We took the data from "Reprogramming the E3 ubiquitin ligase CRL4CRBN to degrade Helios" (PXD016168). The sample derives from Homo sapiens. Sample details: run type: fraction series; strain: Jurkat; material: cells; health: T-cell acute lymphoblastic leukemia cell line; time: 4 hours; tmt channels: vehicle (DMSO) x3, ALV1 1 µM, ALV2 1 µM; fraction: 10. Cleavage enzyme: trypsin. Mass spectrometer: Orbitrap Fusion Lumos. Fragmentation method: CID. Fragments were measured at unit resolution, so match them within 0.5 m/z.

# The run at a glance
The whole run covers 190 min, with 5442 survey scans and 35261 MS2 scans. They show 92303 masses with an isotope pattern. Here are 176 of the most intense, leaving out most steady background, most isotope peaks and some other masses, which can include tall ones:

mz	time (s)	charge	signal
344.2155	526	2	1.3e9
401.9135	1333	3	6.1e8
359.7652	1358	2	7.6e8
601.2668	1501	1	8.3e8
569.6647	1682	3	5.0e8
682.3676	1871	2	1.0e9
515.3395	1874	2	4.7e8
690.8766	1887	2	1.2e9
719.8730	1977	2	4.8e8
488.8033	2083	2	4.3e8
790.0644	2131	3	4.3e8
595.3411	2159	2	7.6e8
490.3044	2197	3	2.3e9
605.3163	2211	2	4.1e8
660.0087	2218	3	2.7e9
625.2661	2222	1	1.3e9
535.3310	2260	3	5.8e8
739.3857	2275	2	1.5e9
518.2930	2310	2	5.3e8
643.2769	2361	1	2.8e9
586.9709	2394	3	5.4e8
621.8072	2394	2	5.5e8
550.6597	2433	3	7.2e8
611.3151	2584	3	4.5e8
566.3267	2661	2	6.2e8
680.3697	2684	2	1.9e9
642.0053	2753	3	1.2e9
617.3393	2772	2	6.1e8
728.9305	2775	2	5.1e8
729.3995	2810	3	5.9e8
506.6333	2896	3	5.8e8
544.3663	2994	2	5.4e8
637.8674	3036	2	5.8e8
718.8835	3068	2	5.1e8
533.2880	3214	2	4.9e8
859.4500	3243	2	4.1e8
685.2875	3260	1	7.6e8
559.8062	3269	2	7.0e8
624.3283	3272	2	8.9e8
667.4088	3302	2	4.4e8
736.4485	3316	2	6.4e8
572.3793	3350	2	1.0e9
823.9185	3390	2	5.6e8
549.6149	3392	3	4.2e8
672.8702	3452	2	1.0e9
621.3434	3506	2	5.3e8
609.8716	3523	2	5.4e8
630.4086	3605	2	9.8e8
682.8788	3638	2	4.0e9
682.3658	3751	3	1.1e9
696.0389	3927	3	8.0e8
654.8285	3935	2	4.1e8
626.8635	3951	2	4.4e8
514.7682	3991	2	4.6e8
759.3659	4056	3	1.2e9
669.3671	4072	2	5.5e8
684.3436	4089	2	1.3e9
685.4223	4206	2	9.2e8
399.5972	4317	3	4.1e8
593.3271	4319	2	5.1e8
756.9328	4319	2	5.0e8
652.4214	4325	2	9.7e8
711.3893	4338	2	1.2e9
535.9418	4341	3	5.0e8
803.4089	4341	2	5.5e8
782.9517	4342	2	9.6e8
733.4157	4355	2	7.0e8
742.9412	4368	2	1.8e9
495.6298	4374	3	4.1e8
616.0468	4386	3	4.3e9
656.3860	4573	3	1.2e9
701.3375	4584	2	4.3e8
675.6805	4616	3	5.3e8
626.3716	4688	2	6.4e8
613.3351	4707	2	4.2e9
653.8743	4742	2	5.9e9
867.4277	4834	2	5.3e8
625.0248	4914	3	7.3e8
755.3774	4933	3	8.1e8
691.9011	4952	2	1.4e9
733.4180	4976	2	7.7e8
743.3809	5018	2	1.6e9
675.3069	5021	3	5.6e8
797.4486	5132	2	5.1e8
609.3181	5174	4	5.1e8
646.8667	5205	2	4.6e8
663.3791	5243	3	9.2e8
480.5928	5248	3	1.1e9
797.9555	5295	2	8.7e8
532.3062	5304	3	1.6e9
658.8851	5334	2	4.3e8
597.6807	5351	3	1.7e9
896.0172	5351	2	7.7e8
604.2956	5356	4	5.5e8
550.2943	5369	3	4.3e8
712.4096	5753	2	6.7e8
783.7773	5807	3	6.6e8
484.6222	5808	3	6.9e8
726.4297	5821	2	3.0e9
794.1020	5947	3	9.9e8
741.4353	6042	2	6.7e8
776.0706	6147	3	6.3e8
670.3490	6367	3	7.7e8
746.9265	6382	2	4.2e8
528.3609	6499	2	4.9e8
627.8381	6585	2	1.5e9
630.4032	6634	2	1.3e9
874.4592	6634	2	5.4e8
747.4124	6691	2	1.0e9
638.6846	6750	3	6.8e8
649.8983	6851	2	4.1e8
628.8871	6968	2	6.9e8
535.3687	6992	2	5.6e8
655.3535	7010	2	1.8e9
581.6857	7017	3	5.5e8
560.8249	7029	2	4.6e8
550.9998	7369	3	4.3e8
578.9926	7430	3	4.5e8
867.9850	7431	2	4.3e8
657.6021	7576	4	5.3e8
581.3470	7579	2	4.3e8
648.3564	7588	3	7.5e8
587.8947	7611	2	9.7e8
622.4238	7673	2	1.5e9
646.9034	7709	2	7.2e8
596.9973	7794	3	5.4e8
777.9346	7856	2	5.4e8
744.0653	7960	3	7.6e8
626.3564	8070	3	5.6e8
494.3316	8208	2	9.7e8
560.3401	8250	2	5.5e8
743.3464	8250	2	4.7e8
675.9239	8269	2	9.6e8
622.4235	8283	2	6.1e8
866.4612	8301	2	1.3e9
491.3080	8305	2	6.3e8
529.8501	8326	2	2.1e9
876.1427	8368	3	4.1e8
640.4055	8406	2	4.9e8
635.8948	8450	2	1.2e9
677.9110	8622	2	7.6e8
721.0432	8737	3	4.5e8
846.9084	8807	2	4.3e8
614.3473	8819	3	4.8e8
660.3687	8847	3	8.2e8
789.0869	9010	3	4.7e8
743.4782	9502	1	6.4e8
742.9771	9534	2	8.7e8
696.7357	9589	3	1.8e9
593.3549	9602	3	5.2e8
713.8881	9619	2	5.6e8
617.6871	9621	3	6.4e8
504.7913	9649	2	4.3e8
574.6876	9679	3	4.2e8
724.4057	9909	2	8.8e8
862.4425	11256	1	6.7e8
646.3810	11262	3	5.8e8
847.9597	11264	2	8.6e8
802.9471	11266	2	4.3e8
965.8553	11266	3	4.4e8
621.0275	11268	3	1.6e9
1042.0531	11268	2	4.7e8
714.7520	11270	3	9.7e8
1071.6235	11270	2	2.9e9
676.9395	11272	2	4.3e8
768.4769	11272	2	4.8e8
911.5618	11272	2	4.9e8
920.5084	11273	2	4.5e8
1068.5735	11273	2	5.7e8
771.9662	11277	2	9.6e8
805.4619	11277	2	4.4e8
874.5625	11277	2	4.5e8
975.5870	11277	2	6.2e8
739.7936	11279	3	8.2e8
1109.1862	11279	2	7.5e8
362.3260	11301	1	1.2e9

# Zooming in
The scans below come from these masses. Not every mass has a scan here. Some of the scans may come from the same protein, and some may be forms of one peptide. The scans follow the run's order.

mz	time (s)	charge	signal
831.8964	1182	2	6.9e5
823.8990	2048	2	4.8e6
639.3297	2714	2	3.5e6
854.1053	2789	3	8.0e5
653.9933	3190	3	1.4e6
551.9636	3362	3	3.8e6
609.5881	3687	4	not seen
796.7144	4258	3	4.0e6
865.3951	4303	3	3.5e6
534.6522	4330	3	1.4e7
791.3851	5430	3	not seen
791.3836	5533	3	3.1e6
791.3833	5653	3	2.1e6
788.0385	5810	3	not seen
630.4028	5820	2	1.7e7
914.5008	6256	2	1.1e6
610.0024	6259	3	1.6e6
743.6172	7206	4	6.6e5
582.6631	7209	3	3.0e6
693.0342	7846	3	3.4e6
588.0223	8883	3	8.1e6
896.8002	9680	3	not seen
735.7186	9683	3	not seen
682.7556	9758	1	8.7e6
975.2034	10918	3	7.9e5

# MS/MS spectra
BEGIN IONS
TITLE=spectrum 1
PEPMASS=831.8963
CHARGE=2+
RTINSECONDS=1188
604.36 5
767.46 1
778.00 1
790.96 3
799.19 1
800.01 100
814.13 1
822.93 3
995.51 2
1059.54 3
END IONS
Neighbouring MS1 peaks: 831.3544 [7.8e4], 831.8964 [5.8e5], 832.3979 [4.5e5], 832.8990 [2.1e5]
Possible identities: {"(tmt)-ASTDVEM(ox)TSSAYR": "tentative, 60%"}
Annotated peaks: 604.36 b4; 822.93 p-H2O++; 1059.54 y9

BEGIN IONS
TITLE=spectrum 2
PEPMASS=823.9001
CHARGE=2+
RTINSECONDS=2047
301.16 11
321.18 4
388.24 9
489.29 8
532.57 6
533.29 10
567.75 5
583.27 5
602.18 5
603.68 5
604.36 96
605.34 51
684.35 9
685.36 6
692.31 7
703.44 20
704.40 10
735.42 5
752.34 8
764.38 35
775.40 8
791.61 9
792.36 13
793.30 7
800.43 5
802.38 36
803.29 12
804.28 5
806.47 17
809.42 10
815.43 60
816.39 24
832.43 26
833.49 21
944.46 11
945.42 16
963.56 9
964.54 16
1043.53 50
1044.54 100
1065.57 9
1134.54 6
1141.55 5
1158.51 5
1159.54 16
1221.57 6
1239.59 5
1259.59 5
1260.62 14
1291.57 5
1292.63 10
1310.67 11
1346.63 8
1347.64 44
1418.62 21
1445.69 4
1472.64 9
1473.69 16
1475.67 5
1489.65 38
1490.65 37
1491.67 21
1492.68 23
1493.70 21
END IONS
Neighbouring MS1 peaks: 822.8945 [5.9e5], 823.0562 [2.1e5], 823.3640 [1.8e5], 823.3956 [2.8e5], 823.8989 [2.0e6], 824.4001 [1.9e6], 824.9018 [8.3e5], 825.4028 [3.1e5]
Possible identities: {"(tmt)-ASTDVEMTSSAYR": "firm, 99%"}
Annotated peaks: 301.16 b1; 321.18 y2-NH3; 388.24 b2; 489.29 b3; 583.27 y5; 604.36 b4; 605.34 b4 isotope; 684.35 y6; 703.44 b5; 704.40 b5 isotope; 815.43 y7; 816.39 y7 isotope; 832.43 b6; 944.46 y8; 945.42 b7-H2O; 963.56 b7; 1043.53 y9; 1134.54 b9-NH3; 1141.55 y10-NH3; 1158.51 y10; 1221.57 b10-NH3; 1259.59 y11; 1291.57 b11-H2O; 1346.63 y12; 1472.64 b12

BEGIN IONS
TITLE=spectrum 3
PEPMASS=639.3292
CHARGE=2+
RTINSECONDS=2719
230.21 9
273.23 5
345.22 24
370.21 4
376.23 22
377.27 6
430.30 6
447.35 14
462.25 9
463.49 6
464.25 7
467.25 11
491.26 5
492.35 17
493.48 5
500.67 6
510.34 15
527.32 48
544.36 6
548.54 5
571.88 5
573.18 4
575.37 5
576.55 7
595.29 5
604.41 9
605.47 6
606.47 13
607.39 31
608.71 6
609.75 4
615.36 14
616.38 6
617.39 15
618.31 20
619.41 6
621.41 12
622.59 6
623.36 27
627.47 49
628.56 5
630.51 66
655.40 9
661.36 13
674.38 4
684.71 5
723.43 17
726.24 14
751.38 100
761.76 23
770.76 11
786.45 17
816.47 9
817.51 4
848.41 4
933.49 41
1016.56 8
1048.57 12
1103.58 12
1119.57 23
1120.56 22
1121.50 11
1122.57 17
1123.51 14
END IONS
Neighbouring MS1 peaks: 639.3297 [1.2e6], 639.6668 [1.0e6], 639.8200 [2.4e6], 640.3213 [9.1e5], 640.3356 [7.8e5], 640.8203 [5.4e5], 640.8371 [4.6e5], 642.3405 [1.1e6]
Possible identities: {"(tmt)-DFMQPPASR": "firm, 99%"}
Annotated peaks: 345.22 b1; 430.30 y4; 464.25 a2; 467.25 y8++; 492.35 b2; 493.48 b2 isotope; 510.34 y5-NH3; 527.32 y5; 595.29 a3; 623.36 b3; 630.51 p-H2O++; 655.40 y6; 723.43 a4; 751.38 b4; 786.45 y7; 848.41 b5; 933.49 y8; 1016.56 b7; 1103.58 b8

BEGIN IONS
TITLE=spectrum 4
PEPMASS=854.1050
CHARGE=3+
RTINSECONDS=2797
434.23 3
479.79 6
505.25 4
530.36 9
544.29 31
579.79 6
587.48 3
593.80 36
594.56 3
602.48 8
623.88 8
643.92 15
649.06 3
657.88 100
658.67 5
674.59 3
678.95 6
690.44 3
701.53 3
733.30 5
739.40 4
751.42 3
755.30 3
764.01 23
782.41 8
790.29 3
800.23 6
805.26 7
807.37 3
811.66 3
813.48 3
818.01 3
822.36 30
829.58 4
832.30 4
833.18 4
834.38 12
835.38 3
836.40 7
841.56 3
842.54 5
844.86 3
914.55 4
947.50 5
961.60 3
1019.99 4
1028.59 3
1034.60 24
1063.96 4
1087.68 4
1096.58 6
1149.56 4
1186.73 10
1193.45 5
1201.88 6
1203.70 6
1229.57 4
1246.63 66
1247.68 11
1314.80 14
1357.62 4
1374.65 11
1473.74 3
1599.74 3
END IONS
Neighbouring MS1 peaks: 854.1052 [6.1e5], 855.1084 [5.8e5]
Possible identities: {"(tmt)-K(tmt)NPC(cam)EVQPDSLTNNAC(cam)VR": "firm, 99%"}
Annotated peaks: 434.23 y3; 479.79 b4++; 505.25 y4; 544.29 b5++; 587.48 b1; 593.80 b6++; 623.88 y11++; 657.88 b7++; 701.53 b2; 733.30 y6; 764.01 b9++; 807.37 b10++; 834.38 y7; 835.38 y7 isotope; 914.55 b12++; 947.50 y8; 1028.59 b14++; 1034.60 y9; 1087.68 b5; 1149.56 y10; 1186.73 b6; 1229.57 y11-NH3; 1246.63 y11; 1247.68 y11 isotope; 1314.80 b7; 1357.62 y12-NH3; 1374.65 y12; 1473.74 y13

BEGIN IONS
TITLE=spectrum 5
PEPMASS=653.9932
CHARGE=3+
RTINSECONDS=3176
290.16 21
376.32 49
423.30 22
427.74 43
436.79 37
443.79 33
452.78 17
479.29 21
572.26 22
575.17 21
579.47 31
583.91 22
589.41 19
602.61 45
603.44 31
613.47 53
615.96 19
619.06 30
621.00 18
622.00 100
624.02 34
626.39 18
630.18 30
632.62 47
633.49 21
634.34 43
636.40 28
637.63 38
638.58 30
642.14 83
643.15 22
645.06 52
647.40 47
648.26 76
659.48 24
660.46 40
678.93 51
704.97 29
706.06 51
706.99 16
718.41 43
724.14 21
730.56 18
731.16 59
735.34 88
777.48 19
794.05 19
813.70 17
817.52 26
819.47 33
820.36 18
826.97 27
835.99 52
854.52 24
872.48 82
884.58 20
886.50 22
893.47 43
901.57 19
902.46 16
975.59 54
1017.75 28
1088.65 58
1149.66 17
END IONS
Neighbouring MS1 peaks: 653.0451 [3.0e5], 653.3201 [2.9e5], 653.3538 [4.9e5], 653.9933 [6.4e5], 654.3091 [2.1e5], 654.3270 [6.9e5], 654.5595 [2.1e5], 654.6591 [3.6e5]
Possible identities: {"(tmt)-VMEEVSAIHTSQEDR": "firm, 99%"}
Annotated peaks: 290.16 y2; 436.79 y7++; 479.29 b7-H2O++; 572.26 y10++; 589.41 b3; 613.47 b9++; 622.00 y11++; 634.34 y5; 648.26 p-H2O+++; 718.41 b4; 735.34 y6; 817.52 b5; 826.97 b13-H2O++; 835.99 b13++; 872.48 y7; 884.58 b14-H2O++; 886.50 b6-H2O; 893.47 b14++; 975.59 b7; 1088.65 b8

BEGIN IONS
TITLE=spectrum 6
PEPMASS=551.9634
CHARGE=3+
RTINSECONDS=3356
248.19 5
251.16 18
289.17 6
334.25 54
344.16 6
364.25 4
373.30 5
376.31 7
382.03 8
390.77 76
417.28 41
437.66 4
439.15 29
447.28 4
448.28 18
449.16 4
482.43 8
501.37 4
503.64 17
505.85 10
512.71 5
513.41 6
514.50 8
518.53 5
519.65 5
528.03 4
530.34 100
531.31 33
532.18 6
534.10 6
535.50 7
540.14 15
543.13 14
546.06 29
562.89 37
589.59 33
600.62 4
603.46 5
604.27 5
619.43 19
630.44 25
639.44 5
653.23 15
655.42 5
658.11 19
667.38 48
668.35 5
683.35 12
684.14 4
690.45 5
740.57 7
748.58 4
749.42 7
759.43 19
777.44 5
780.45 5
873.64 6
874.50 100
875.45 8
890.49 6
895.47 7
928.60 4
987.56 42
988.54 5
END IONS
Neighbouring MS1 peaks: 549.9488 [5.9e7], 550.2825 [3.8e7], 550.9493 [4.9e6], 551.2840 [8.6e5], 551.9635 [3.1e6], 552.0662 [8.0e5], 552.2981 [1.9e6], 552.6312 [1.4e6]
Possible identities: {"(tmt)-DSVVEDLHLQNR": "firm, 99%"}
Annotated peaks: 289.17 y2; 334.25 y5++; 390.77 y6++; 417.28 y3; 448.28 y7++; 512.71 y8++; 530.34 y4; 546.06 p-H2O+++; 619.43 b9++; 630.44 b4; 655.42 y11++; 667.38 y5; 668.35 y5 isotope; 683.35 b10++; 740.57 b11++; 759.43 b5; 780.45 y6; 874.50 b6; 875.45 b6 isotope; 895.47 y7; 987.56 b7; 988.54 b7 isotope

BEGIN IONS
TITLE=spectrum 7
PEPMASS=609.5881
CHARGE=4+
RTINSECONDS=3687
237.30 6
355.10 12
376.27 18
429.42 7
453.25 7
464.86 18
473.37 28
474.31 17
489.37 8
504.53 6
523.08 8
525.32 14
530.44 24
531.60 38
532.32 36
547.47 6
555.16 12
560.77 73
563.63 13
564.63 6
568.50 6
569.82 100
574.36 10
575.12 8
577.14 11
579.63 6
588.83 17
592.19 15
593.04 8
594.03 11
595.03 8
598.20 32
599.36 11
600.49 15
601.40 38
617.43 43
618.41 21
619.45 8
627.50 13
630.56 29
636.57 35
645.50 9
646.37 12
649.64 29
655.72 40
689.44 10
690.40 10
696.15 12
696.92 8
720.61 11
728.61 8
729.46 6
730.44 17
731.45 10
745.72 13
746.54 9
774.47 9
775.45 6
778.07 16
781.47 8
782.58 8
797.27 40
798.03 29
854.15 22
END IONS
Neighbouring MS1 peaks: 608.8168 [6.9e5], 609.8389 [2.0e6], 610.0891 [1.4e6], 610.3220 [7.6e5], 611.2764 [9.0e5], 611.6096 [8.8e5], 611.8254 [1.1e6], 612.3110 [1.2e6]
Possible identities: {"(tmt)-TLSQDTAVTHGDHLLSGPK(tmt)": "firm, 98%"}
Annotated peaks: 237.30 y2++; 376.27 y1; 473.37 y2; 530.44 y3; 577.14 y9++; 617.43 y4; 618.41 y4 isotope; 645.50 y10++; 696.15 y11++; 728.61 b12++; 730.44 y5; 731.45 y5 isotope; 745.72 y12++; 774.47 b5; 797.27 b13++

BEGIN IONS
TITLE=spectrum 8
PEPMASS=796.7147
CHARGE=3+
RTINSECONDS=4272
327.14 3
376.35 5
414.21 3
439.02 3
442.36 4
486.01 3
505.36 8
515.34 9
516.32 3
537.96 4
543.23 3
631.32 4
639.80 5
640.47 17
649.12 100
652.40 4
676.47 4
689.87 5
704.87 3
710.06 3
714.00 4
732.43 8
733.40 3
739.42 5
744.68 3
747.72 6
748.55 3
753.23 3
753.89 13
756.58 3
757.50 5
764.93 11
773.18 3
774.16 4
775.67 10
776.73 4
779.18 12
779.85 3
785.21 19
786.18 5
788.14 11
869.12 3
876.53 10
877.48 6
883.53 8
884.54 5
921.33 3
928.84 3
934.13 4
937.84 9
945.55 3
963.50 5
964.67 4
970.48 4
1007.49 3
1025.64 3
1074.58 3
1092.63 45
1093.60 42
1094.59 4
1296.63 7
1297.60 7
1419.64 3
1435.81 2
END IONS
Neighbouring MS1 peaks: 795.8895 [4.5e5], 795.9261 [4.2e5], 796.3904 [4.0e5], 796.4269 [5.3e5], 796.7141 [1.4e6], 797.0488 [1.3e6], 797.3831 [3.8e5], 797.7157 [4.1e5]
Possible identities: {"(tmt)-IAFDAESEPNN(deam)SSGSM(ox)EK(tmt)": "fair, 65%", "(tmt)-IAFDAESEPN(deam)NSSGSM(ox)EK(tmt)": "speculative, 30%"}
Annotated peaks, assuming the first: 376.35 y1; 442.36 y6++; 505.36 y2; 649.12 y10++; 676.47 b4; 710.06 b11++; 739.42 y4; 788.14 b13-H2O++; 869.12 b15++; 876.53 b6; 877.48 b6 isotope; 883.53 y6; 884.54 y6 isotope; 945.55 b7-H2O; 963.50 b7; 970.48 y7; 1074.58 b8-H2O; 1092.63 b8; 1296.63 y10; 1297.60 y10 isotope

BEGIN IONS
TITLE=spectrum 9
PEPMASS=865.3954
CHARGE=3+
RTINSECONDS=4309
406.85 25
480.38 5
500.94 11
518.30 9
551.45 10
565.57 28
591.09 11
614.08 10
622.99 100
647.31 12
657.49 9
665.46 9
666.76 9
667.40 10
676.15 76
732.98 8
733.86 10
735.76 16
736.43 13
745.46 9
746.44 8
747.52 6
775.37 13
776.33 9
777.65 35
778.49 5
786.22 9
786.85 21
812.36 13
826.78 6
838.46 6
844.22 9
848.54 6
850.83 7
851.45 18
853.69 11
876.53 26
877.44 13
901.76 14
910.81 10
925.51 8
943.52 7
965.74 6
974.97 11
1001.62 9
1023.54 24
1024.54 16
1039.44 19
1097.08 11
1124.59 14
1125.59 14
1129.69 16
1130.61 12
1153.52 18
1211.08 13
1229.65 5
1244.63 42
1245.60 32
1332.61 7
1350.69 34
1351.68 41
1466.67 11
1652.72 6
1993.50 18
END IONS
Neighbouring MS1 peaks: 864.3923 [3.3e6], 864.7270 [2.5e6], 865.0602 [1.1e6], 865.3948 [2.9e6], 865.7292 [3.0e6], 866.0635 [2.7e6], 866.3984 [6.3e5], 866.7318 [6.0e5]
Possible identities: {"(tmt)-HLANM(ox)MGEDPETFTQEDIDR": "good, 90%", "(tmt)-HLANMM(ox)GEDPETFTQEDIDR": "speculative, 5%"}
Annotated peaks, assuming the first: 406.85 b5++; 480.38 b2; 500.94 b7++; 518.30 y4; 551.45 b3; 565.57 b8++; 622.99 b9++; 647.31 y5; 665.46 b4; 676.15 y11++; 735.76 b11++; 775.37 y6; 777.65 b12-H2O++; 786.85 b12++; 812.36 b5; 826.78 y14++; 850.83 b13-H2O++; 876.53 y7; 877.44 y7 isotope; 910.81 b14++; 925.51 b6-H2O; 943.52 b6; 1023.54 y8; 1024.54 y8 isotope; 1039.44 b16++; 1124.59 y9; 1129.69 b8; 1130.61 b8 isotope; 1153.52 b18++; 1244.63 b9; 1245.60 b9 isotope; 1332.61 y11-H2O; 1350.69 y11

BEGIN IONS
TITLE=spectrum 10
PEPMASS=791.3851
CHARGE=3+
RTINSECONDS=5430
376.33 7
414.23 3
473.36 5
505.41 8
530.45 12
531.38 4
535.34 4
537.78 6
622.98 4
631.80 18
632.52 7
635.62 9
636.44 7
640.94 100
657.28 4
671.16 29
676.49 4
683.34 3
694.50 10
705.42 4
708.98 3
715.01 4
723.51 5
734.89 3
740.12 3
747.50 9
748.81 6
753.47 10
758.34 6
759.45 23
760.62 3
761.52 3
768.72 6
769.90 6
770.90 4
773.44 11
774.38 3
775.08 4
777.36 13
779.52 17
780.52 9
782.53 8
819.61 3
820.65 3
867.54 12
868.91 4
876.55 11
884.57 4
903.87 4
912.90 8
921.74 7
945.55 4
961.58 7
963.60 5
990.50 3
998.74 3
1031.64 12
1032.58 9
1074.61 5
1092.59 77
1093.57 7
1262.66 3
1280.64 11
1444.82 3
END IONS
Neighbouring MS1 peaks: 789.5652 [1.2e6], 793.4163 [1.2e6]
Possible identities: {"(tmt)-IAFDAESEPNN(deam)SSGSMEK(tmt)": "tentative, 60%", "(tmt)-IAFDAESEPN(deam)NSSGSMEK(tmt)": "speculative, 35%"}
Annotated peaks, assuming the first: 376.33 y1; 414.23 b2; 505.41 y2; 535.34 y8++; 631.80 y10-H2O++; 640.94 y10++; 676.49 b4; 723.51 y4; 747.50 b5; 753.47 b12++; 780.52 y5; 867.54 y6; 876.55 b6; 945.55 b7-H2O; 963.60 b7; 1074.61 b8-H2O; 1092.59 b8; 1093.57 b8 isotope; 1262.66 y10-H2O; 1280.64 y10

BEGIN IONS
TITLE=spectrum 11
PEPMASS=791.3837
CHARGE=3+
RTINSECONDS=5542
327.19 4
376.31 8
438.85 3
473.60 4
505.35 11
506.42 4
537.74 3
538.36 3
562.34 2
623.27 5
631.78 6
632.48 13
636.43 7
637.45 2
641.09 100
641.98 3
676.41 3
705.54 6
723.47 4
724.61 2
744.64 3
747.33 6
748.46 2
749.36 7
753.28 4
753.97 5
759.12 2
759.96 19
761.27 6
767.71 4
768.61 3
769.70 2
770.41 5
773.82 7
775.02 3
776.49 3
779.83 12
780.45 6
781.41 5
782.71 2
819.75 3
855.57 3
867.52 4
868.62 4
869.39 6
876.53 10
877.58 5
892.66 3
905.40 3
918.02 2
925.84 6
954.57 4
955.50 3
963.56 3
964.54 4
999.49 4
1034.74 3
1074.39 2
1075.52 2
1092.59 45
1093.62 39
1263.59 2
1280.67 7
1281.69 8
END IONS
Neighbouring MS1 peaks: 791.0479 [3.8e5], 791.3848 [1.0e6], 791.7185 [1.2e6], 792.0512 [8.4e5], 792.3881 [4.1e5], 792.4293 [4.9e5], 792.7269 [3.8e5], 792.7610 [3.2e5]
Possible identities: {"(tmt)-IAFDAESEPNN(deam)SSGSMEK(tmt)": "fair, 65%", "(tmt)-IAFDAESEPN(deam)NSSGSMEK(tmt)": "speculative, 30%"}
Annotated peaks, assuming the first: 376.31 y1; 505.35 y2; 506.42 y2 isotope; 636.43 y3; 637.45 y3 isotope; 641.09 y10++; 676.41 b4; 723.47 y4; 724.61 y4 isotope; 780.45 y5; 867.52 y6; 876.53 b6; 877.58 b6 isotope; 954.57 y7; 955.50 y7 isotope; 963.56 b7; 1092.59 b8; 1093.62 b8 isotope; 1280.67 y10

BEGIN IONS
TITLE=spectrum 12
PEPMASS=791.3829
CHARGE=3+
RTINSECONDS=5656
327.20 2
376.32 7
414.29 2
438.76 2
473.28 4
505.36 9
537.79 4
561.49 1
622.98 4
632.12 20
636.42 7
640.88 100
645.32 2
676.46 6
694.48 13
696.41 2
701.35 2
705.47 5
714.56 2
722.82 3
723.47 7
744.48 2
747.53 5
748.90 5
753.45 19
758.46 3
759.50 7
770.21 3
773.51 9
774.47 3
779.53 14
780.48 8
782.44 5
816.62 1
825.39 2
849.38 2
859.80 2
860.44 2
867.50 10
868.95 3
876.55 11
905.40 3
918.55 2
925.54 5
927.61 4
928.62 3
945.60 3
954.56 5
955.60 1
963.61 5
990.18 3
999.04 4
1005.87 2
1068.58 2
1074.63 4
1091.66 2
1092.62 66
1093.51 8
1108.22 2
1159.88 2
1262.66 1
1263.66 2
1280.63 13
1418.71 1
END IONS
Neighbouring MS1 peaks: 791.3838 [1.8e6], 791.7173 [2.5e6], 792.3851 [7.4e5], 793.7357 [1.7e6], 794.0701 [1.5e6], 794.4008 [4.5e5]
Possible identities: {"(tmt)-IAFDAESEPN(deam)NSSGSMEK(tmt)": "fair, 75%", "(tmt)-IAFDAESEPNN(deam)SSGSMEK(tmt)": "speculative, 20%"}
Annotated peaks, assuming the first: 376.32 y1; 505.36 y2; 632.12 y10-H2O++; 636.42 y3; 640.88 y10++; 676.46 b4; 723.47 y4; 744.48 b12-H2O++; 747.53 b5; 748.90 y12++; 753.45 b12++; 867.50 y6; 868.95 b15++; 876.55 b6; 925.54 b16-H2O++; 945.60 b7-H2O; 954.56 y7; 955.60 y7 isotope; 963.61 b7; 990.18 b17-H2O++; 999.04 b17++; 1068.58 y8; 1074.63 b8-H2O; 1092.62 b8; 1093.51 b8 isotope; 1263.66 y10-NH3; 1280.63 y10; 1418.71 b11

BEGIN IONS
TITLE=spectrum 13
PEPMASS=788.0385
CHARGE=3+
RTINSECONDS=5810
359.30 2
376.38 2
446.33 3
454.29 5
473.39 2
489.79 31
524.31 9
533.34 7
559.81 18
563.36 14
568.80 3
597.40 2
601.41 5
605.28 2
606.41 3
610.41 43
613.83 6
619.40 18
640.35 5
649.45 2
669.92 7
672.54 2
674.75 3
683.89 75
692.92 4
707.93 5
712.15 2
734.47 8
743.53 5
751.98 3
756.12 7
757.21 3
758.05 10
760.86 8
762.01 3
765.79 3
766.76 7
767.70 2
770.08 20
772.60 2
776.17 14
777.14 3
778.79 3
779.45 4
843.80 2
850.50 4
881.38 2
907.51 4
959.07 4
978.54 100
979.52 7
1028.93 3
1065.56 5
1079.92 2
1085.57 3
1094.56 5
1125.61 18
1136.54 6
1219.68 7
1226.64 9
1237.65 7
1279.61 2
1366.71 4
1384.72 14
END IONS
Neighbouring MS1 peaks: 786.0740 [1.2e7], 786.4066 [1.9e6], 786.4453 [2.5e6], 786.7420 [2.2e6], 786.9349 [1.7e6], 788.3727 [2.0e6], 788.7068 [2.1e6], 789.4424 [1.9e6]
Possible identities: {"(tmt)-FETGDAGASATFPM(ox)QC(cam)SALR": "firm, 99%"}
Annotated peaks: 359.30 y3; 446.33 y4; 489.79 y8++ or b8++; 559.81 b10-H2O++; 563.36 y9++; 568.80 b10++; 606.41 y5; 610.41 b11-H2O++; 613.83 y10++; 619.40 b11++; 649.45 y11++; 683.89 b12-H2O++ or y12-H2O++; 734.47 y6; 779.45 b5; 850.50 b6; 881.38 y7; 907.51 b7; 959.07 b16++; 978.54 y8 or b8; 1065.56 b9; 1085.57 b19-H2O++; 1094.56 b19++; 1125.61 y9; 1136.54 b10; 1219.68 b11-H2O; 1226.64 y10; 1237.65 b11; 1384.72 y12 or b12

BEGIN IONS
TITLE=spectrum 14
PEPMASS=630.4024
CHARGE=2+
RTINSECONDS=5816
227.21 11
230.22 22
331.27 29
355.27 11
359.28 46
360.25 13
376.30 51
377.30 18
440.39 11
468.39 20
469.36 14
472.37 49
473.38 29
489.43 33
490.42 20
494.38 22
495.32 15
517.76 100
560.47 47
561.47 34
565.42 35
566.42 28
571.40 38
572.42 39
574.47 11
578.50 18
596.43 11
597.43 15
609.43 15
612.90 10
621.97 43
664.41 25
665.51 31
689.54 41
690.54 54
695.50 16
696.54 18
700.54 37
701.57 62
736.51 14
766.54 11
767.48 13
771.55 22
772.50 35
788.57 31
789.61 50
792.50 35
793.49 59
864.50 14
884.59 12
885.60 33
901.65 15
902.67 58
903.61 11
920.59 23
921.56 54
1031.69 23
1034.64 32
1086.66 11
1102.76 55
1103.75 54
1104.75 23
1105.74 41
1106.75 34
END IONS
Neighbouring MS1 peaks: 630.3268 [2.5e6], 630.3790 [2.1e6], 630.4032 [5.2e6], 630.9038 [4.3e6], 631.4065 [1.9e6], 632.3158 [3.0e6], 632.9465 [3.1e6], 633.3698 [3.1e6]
Possible identities: {"(tmt)-ELVEALK(tmt)": "firm, 99%"}
Annotated peaks: 331.27 a1; 359.28 b1; 360.25 b1 isotope; 376.30 y1; 377.30 y1 isotope; 472.37 b2; 489.43 y2; 560.47 y3; 571.40 b3; 689.54 y4; 700.54 b4; 771.55 b5; 788.57 y5; 884.59 b6; 901.65 y6

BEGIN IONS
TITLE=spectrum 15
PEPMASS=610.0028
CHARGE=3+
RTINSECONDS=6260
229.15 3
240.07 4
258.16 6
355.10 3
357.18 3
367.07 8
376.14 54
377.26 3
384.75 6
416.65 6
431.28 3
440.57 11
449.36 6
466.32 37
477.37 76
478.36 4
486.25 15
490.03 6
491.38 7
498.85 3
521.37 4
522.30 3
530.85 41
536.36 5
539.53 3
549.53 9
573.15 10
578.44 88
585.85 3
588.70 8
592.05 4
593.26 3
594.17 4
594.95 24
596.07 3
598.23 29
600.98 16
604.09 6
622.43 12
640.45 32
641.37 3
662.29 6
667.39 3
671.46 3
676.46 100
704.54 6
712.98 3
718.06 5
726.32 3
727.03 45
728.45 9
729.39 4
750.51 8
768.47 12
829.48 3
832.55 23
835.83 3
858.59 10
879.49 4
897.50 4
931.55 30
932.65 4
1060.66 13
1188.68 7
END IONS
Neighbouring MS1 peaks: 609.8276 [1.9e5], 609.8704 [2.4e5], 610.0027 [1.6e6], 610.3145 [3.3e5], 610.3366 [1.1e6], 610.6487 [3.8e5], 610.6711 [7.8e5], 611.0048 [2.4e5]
Possible identities: {"(tmt)-MLTEQVEQYTK(tmt)": "firm, 99%"}
Annotated peaks: 376.14 y1; 377.26 y1 isotope; 384.75 y4++; 449.36 y5++; 466.32 b6++; 477.37 y2; 478.36 y2 isotope; 498.85 y6++; 530.85 b7++; 585.85 b8-H2O++; 594.95 b8++; 622.43 y3-H2O; 640.45 y3; 641.37 y3 isotope; 667.39 b9-H2O++; 676.46 b9++; 704.54 b4; 727.03 b10++; 750.51 y4-H2O; 768.47 y4; 832.55 b5; 879.49 y5-H2O; 897.50 y5; 931.55 b6; 932.65 b6 isotope; 1060.66 b7; 1188.68 b8

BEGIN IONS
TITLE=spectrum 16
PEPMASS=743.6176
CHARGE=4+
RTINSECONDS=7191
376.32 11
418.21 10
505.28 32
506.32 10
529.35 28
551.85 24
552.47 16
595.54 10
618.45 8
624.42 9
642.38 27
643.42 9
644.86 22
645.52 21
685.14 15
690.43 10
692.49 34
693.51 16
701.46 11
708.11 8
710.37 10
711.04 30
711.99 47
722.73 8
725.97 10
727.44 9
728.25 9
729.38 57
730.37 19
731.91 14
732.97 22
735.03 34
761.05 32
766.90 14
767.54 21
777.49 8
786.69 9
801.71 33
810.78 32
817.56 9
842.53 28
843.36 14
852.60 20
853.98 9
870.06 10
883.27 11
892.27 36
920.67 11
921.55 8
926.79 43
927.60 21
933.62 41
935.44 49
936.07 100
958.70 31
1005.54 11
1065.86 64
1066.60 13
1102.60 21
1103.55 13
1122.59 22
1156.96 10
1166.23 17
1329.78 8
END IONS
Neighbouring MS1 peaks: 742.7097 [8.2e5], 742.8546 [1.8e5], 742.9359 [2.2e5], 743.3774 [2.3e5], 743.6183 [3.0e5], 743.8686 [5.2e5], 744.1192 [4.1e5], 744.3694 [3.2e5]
Possible identities: {"(tmt)-AIYDIDRPDMISYSPYISHSAGDR": "firm, 99%"}
Annotated peaks: 418.21 y4; 505.28 y5; 506.32 y5 isotope; 551.85 y10++; 595.54 y11++; 642.38 y6; 643.42 y6 isotope; 644.86 b9++; 692.49 b4; 693.51 b4 isotope; 710.37 b10++; 729.38 y7; 730.37 y7 isotope; 761.05 y20+++; 766.90 b11++; 801.71 b12-H2O++; 810.78 b12++; 842.53 y8; 843.36 y8 isotope; 892.27 b13++; 920.67 b6; 921.55 b6 isotope; 935.44 b14++; 1005.54 y9; 1065.86 b16++; 1102.60 y10; 1103.55 y10 isotope

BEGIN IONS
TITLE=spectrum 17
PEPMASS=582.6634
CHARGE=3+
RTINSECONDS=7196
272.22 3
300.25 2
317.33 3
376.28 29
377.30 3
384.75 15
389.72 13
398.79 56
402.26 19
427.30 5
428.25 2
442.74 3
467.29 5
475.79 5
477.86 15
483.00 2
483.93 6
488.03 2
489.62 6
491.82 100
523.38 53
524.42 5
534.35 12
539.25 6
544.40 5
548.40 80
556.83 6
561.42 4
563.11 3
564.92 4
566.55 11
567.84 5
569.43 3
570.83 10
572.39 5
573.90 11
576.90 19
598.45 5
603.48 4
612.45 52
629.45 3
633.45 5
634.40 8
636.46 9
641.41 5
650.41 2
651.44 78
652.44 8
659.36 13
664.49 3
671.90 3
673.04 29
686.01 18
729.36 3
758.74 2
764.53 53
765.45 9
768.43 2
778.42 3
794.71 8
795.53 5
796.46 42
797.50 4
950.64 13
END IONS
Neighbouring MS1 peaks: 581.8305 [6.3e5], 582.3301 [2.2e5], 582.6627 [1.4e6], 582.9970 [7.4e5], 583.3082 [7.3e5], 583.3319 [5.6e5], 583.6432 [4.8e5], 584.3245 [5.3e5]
Possible identities: {"(tmt)-GDIGSHWLQFK(tmt)": "firm, 99%"}
Annotated peaks: 376.28 y1; 377.30 y1 isotope; 389.72 b6-H2O++; 398.79 b6++; 402.26 b2; 475.79 y5++; 491.82 b7++; 523.38 y2; 524.42 y2 isotope; 548.40 b8++; 572.39 b4; 576.90 p-H2O+++; 612.45 b9++; 633.45 y3-H2O; 634.40 y3-NH3; 641.41 b5-H2O; 651.44 y3; 652.44 y3 isotope; 659.36 b5; 673.04 y9++; 686.01 b10++; 764.53 y4; 765.45 y4 isotope; 778.42 b6-H2O; 796.46 b6; 797.50 b6 isotope; 950.64 y5

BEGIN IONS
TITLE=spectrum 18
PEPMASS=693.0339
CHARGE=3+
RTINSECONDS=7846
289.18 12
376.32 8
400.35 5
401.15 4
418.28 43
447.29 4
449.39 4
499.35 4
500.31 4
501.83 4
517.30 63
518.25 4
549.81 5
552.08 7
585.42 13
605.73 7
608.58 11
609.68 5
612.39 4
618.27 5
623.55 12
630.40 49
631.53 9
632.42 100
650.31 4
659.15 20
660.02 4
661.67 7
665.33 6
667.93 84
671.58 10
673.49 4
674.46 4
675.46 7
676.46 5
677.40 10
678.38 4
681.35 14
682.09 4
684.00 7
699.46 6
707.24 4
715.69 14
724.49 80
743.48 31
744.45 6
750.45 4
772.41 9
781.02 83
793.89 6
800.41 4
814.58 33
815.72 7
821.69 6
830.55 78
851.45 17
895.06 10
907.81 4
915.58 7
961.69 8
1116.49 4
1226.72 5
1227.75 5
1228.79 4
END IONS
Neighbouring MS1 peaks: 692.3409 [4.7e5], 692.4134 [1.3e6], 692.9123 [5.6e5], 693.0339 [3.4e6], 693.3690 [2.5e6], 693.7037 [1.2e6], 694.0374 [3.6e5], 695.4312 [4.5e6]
Possible identities: {"(tmt)-NLQNTDSNFALLVENR": "firm, 99%"}
Annotated peaks: 289.18 y2; 418.28 y3; 499.35 y4-H2O; 500.31 y4-NH3; 517.30 y4; 518.25 y4 isotope; 549.81 b8-H2O++; 585.42 b3; 612.39 y5-H2O; 623.55 b9-H2O++; 630.40 y5; 631.53 y5 isotope; 632.42 b9++; 659.15 b10-H2O++; 667.93 b10++; 699.46 b4; 715.69 b11-H2O++; 724.49 b11++; 743.48 y6; 744.45 y6 isotope; 781.02 b12++; 800.41 b5; 814.58 y7; 815.72 y7 isotope; 830.55 b13++; 895.06 b14++; 915.58 b6; 961.69 y8

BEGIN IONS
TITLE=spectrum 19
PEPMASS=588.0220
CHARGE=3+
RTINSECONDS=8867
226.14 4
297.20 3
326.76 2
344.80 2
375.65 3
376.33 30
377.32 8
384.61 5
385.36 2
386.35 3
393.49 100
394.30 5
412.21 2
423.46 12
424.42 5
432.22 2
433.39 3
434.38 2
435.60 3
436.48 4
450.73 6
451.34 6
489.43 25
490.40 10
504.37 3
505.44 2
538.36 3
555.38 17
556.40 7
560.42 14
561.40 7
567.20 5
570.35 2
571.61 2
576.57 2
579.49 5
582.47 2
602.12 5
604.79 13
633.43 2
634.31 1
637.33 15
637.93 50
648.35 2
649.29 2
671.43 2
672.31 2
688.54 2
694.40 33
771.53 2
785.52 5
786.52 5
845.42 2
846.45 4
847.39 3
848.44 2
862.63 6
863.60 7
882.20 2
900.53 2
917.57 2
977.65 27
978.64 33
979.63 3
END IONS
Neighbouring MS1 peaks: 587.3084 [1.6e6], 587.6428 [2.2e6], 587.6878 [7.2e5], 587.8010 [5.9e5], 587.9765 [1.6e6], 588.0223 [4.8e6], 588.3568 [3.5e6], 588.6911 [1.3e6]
Possible identities: {"(tmt)-DPLPPLDPQAIK(tmt)": "firm, 99%"}
Annotated peaks: 376.33 y1; 377.32 y1 isotope; 393.49 y5++; 450.73 y6++; 489.43 y2; 490.40 y2 isotope; 555.38 b3; 556.40 b3 isotope; 560.42 y3; 561.40 y3 isotope; 604.79 y9++; 637.33 b10++; 785.52 y5; 862.63 b6; 977.65 b7

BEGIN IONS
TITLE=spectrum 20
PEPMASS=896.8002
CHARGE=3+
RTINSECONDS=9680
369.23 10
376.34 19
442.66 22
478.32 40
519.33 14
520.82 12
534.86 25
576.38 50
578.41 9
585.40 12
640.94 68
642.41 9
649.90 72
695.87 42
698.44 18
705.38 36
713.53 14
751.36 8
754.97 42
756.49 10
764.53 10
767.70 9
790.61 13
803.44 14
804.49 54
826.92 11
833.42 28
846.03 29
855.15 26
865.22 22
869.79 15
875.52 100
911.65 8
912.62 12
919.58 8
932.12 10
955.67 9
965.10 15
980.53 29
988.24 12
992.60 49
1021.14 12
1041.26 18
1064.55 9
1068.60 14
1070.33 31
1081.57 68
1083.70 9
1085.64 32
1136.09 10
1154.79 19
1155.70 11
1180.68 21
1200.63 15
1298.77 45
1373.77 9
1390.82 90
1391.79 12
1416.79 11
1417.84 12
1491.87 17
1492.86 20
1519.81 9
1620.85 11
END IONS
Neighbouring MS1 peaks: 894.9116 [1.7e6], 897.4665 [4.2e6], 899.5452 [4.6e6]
Possible identities: {"(tmt)-QLHEFAITEPLVTFQGETENR": "firm, 99%"}
Annotated peaks: 369.23 b4++; 478.32 b6++; 519.33 y4; 534.86 b7++; 585.40 b8++; 649.90 b9++; 695.87 y12++; 698.44 b10++; 705.38 y6; 754.97 b11++; 804.49 b12++; 833.42 y7; 846.03 b13-H2O++; 855.15 b13++; 919.58 b14-H2O++; 955.67 b6; 980.53 y8; 992.60 b15++; 1021.14 b16++; 1041.26 y18++; 1064.55 y9-NH3; 1068.60 b7; 1081.57 y9; 1085.64 b17++; 1136.09 b18++; 1180.68 y10; 1200.63 b19++; 1298.77 b9; 1373.77 y12-NH3; 1390.82 y12; 1391.79 y12 isotope; 1491.87 b11-NH3; 1492.86 b11-NH3 isotope; 1519.81 y13; 1620.85 y14

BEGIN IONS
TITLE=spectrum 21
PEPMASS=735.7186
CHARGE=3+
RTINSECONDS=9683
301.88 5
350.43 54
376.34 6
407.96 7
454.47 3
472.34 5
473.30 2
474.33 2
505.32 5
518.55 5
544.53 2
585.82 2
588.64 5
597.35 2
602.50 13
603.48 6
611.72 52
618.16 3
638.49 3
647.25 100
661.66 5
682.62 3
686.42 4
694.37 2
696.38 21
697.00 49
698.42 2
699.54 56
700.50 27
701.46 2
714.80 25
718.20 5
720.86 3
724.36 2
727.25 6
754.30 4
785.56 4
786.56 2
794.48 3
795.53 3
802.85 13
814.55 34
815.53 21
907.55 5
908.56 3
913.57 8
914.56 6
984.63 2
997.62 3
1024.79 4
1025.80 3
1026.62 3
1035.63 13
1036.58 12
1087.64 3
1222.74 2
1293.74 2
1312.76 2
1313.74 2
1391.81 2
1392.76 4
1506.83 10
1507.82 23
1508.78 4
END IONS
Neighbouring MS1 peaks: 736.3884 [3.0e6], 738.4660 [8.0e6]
Possible identities: {"(tmt)-EFC(cam)QLQWAVDPPEK(tmt)": "firm, 99%"}
Annotated peaks: 301.88 y3++; 350.43 y4++; 376.34 y1; 407.96 y5++; 505.32 y2; 585.82 y8++; 602.50 y3; 603.48 y3 isotope; 611.72 b7++; 647.25 b8++; 696.38 b9++; 699.54 y4; 700.50 y4 isotope; 794.48 b4; 802.85 b11++; 814.55 y5; 815.53 y5 isotope; 907.55 b5; 908.56 b5 isotope; 913.57 y6; 914.56 y6 isotope; 984.63 y7; 1035.63 b6; 1391.81 b9; 1506.83 b10

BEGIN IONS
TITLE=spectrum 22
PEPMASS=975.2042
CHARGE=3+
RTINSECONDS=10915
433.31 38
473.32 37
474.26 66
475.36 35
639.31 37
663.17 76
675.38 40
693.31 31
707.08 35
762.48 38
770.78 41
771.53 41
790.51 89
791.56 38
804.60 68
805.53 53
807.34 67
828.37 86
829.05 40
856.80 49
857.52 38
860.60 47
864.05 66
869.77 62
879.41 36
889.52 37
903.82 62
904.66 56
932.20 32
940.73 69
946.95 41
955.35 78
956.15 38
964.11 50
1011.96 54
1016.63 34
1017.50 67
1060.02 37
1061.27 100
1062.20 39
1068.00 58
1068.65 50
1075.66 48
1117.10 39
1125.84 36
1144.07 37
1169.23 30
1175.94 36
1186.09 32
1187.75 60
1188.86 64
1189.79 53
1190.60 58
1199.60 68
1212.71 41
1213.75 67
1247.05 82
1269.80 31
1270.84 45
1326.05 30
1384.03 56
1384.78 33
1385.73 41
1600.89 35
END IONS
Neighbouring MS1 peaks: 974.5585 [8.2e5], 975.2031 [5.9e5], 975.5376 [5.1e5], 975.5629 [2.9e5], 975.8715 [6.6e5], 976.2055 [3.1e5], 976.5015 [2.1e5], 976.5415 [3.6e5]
Possible identities: {"(tmt)-FLNADVQGIHSENGPVLVEELGK(tmt)": "firm, 99%"}
Annotated peaks: 433.31 y2; 663.17 b10++; 675.38 y4 or b4; 790.51 b5; 791.56 b5 isotope; 804.60 y5; 828.37 b13++; 856.80 b14++; 889.52 b6; 903.82 y6; 1016.63 y7; 1068.00 y18++; 1187.75 b9; 1212.71 y9; 1269.80 y10; 1384.03 y11

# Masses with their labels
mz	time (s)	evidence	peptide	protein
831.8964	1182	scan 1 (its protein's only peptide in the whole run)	(tmt)-ASTDVEM(ox)TSSAYR (uncertain)	NSD3, if the peptide is right (rests on one peptide)
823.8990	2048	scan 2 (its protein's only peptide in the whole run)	(tmt)-ASTDVEMTSSAYR	NSD3 (rests on one peptide)
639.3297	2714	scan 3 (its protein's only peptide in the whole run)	(tmt)-DFMQPPASR	MON2 (rests on one peptide)
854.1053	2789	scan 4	(tmt)-K(tmt)NPC(cam)EVQPDSLTNNAC(cam)VR	USPL1
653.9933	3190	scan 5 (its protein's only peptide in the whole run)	(tmt)-VMEEVSAIHTSQEDR	APC (rests on one peptide)
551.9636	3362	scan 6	(tmt)-DSVVEDLHLQNR	CEP290
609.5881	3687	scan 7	(tmt)-TLSQDTAVTHGDHLLSGPK(tmt)	USPL1
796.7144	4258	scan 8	(tmt)-IAFDAESEPNN(deam)SSGSM(ox)EK(tmt) (site uncertain)	ELMO1
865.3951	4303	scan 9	(tmt)-HLANM(ox)MGEDPETFTQEDIDR (site uncertain)	MRPS9
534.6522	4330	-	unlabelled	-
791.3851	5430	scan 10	(tmt)-IAFDAESEPNN(deam)SSGSMEK(tmt) (site uncertain)	ELMO1
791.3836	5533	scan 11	(tmt)-IAFDAESEPNN(deam)SSGSMEK(tmt) (site uncertain)	ELMO1
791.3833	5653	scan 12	(tmt)-IAFDAESEPN(deam)NSSGSMEK(tmt) (site uncertain)	ELMO1
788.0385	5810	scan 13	(tmt)-FETGDAGASATFPM(ox)QC(cam)SALR	EIF5A (or a close relative)
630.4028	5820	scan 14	(tmt)-ELVEALK(tmt)	CEP290
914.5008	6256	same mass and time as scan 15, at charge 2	(tmt)-MLTEQVEQYTK(tmt)	CEP290
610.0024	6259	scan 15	(tmt)-MLTEQVEQYTK(tmt)	CEP290
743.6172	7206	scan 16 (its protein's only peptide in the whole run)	(tmt)-AIYDIDRPDMISYSPYISHSAGDR	ABLIM2 (rests on one peptide)
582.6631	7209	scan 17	(tmt)-GDIGSHWLQFK(tmt)	URGCP
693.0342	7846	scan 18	(tmt)-NLQNTDSNFALLVENR	PSMG4
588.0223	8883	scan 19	(tmt)-DPLPPLDPQAIK(tmt)	GCN1
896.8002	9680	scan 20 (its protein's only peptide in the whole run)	(tmt)-QLHEFAITEPLVTFQGETENR	CEP55 (rests on one peptide)
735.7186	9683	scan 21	(tmt)-EFC(cam)QLQWAVDPPEK(tmt)	URGCP
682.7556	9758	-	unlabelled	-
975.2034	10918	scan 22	(tmt)-FLNADVQGIHSENGPVLVEELGK(tmt)	OTUD4

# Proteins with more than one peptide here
- Scans 4 and 7: 2 peptides of SUMO-specific isopeptidase USPL1 (USPL1, Q5W0Q7). These scans cover residues 559-577 and 1032-1049 of its 1092 residues.
- Scans 6, 14 and 15: 3 peptides of Centrosomal protein of 290 kDa (CEP290, O15078). These scans cover residues 366-376, 440-446 and 2012-2023 of its 2479 residues.
- Scans 17 and 21: 2 peptides of Up-regulator of cell proliferation (URGCP, Q8TCY9). These scans cover residues 339-349 and 510-523 of its 931 residues.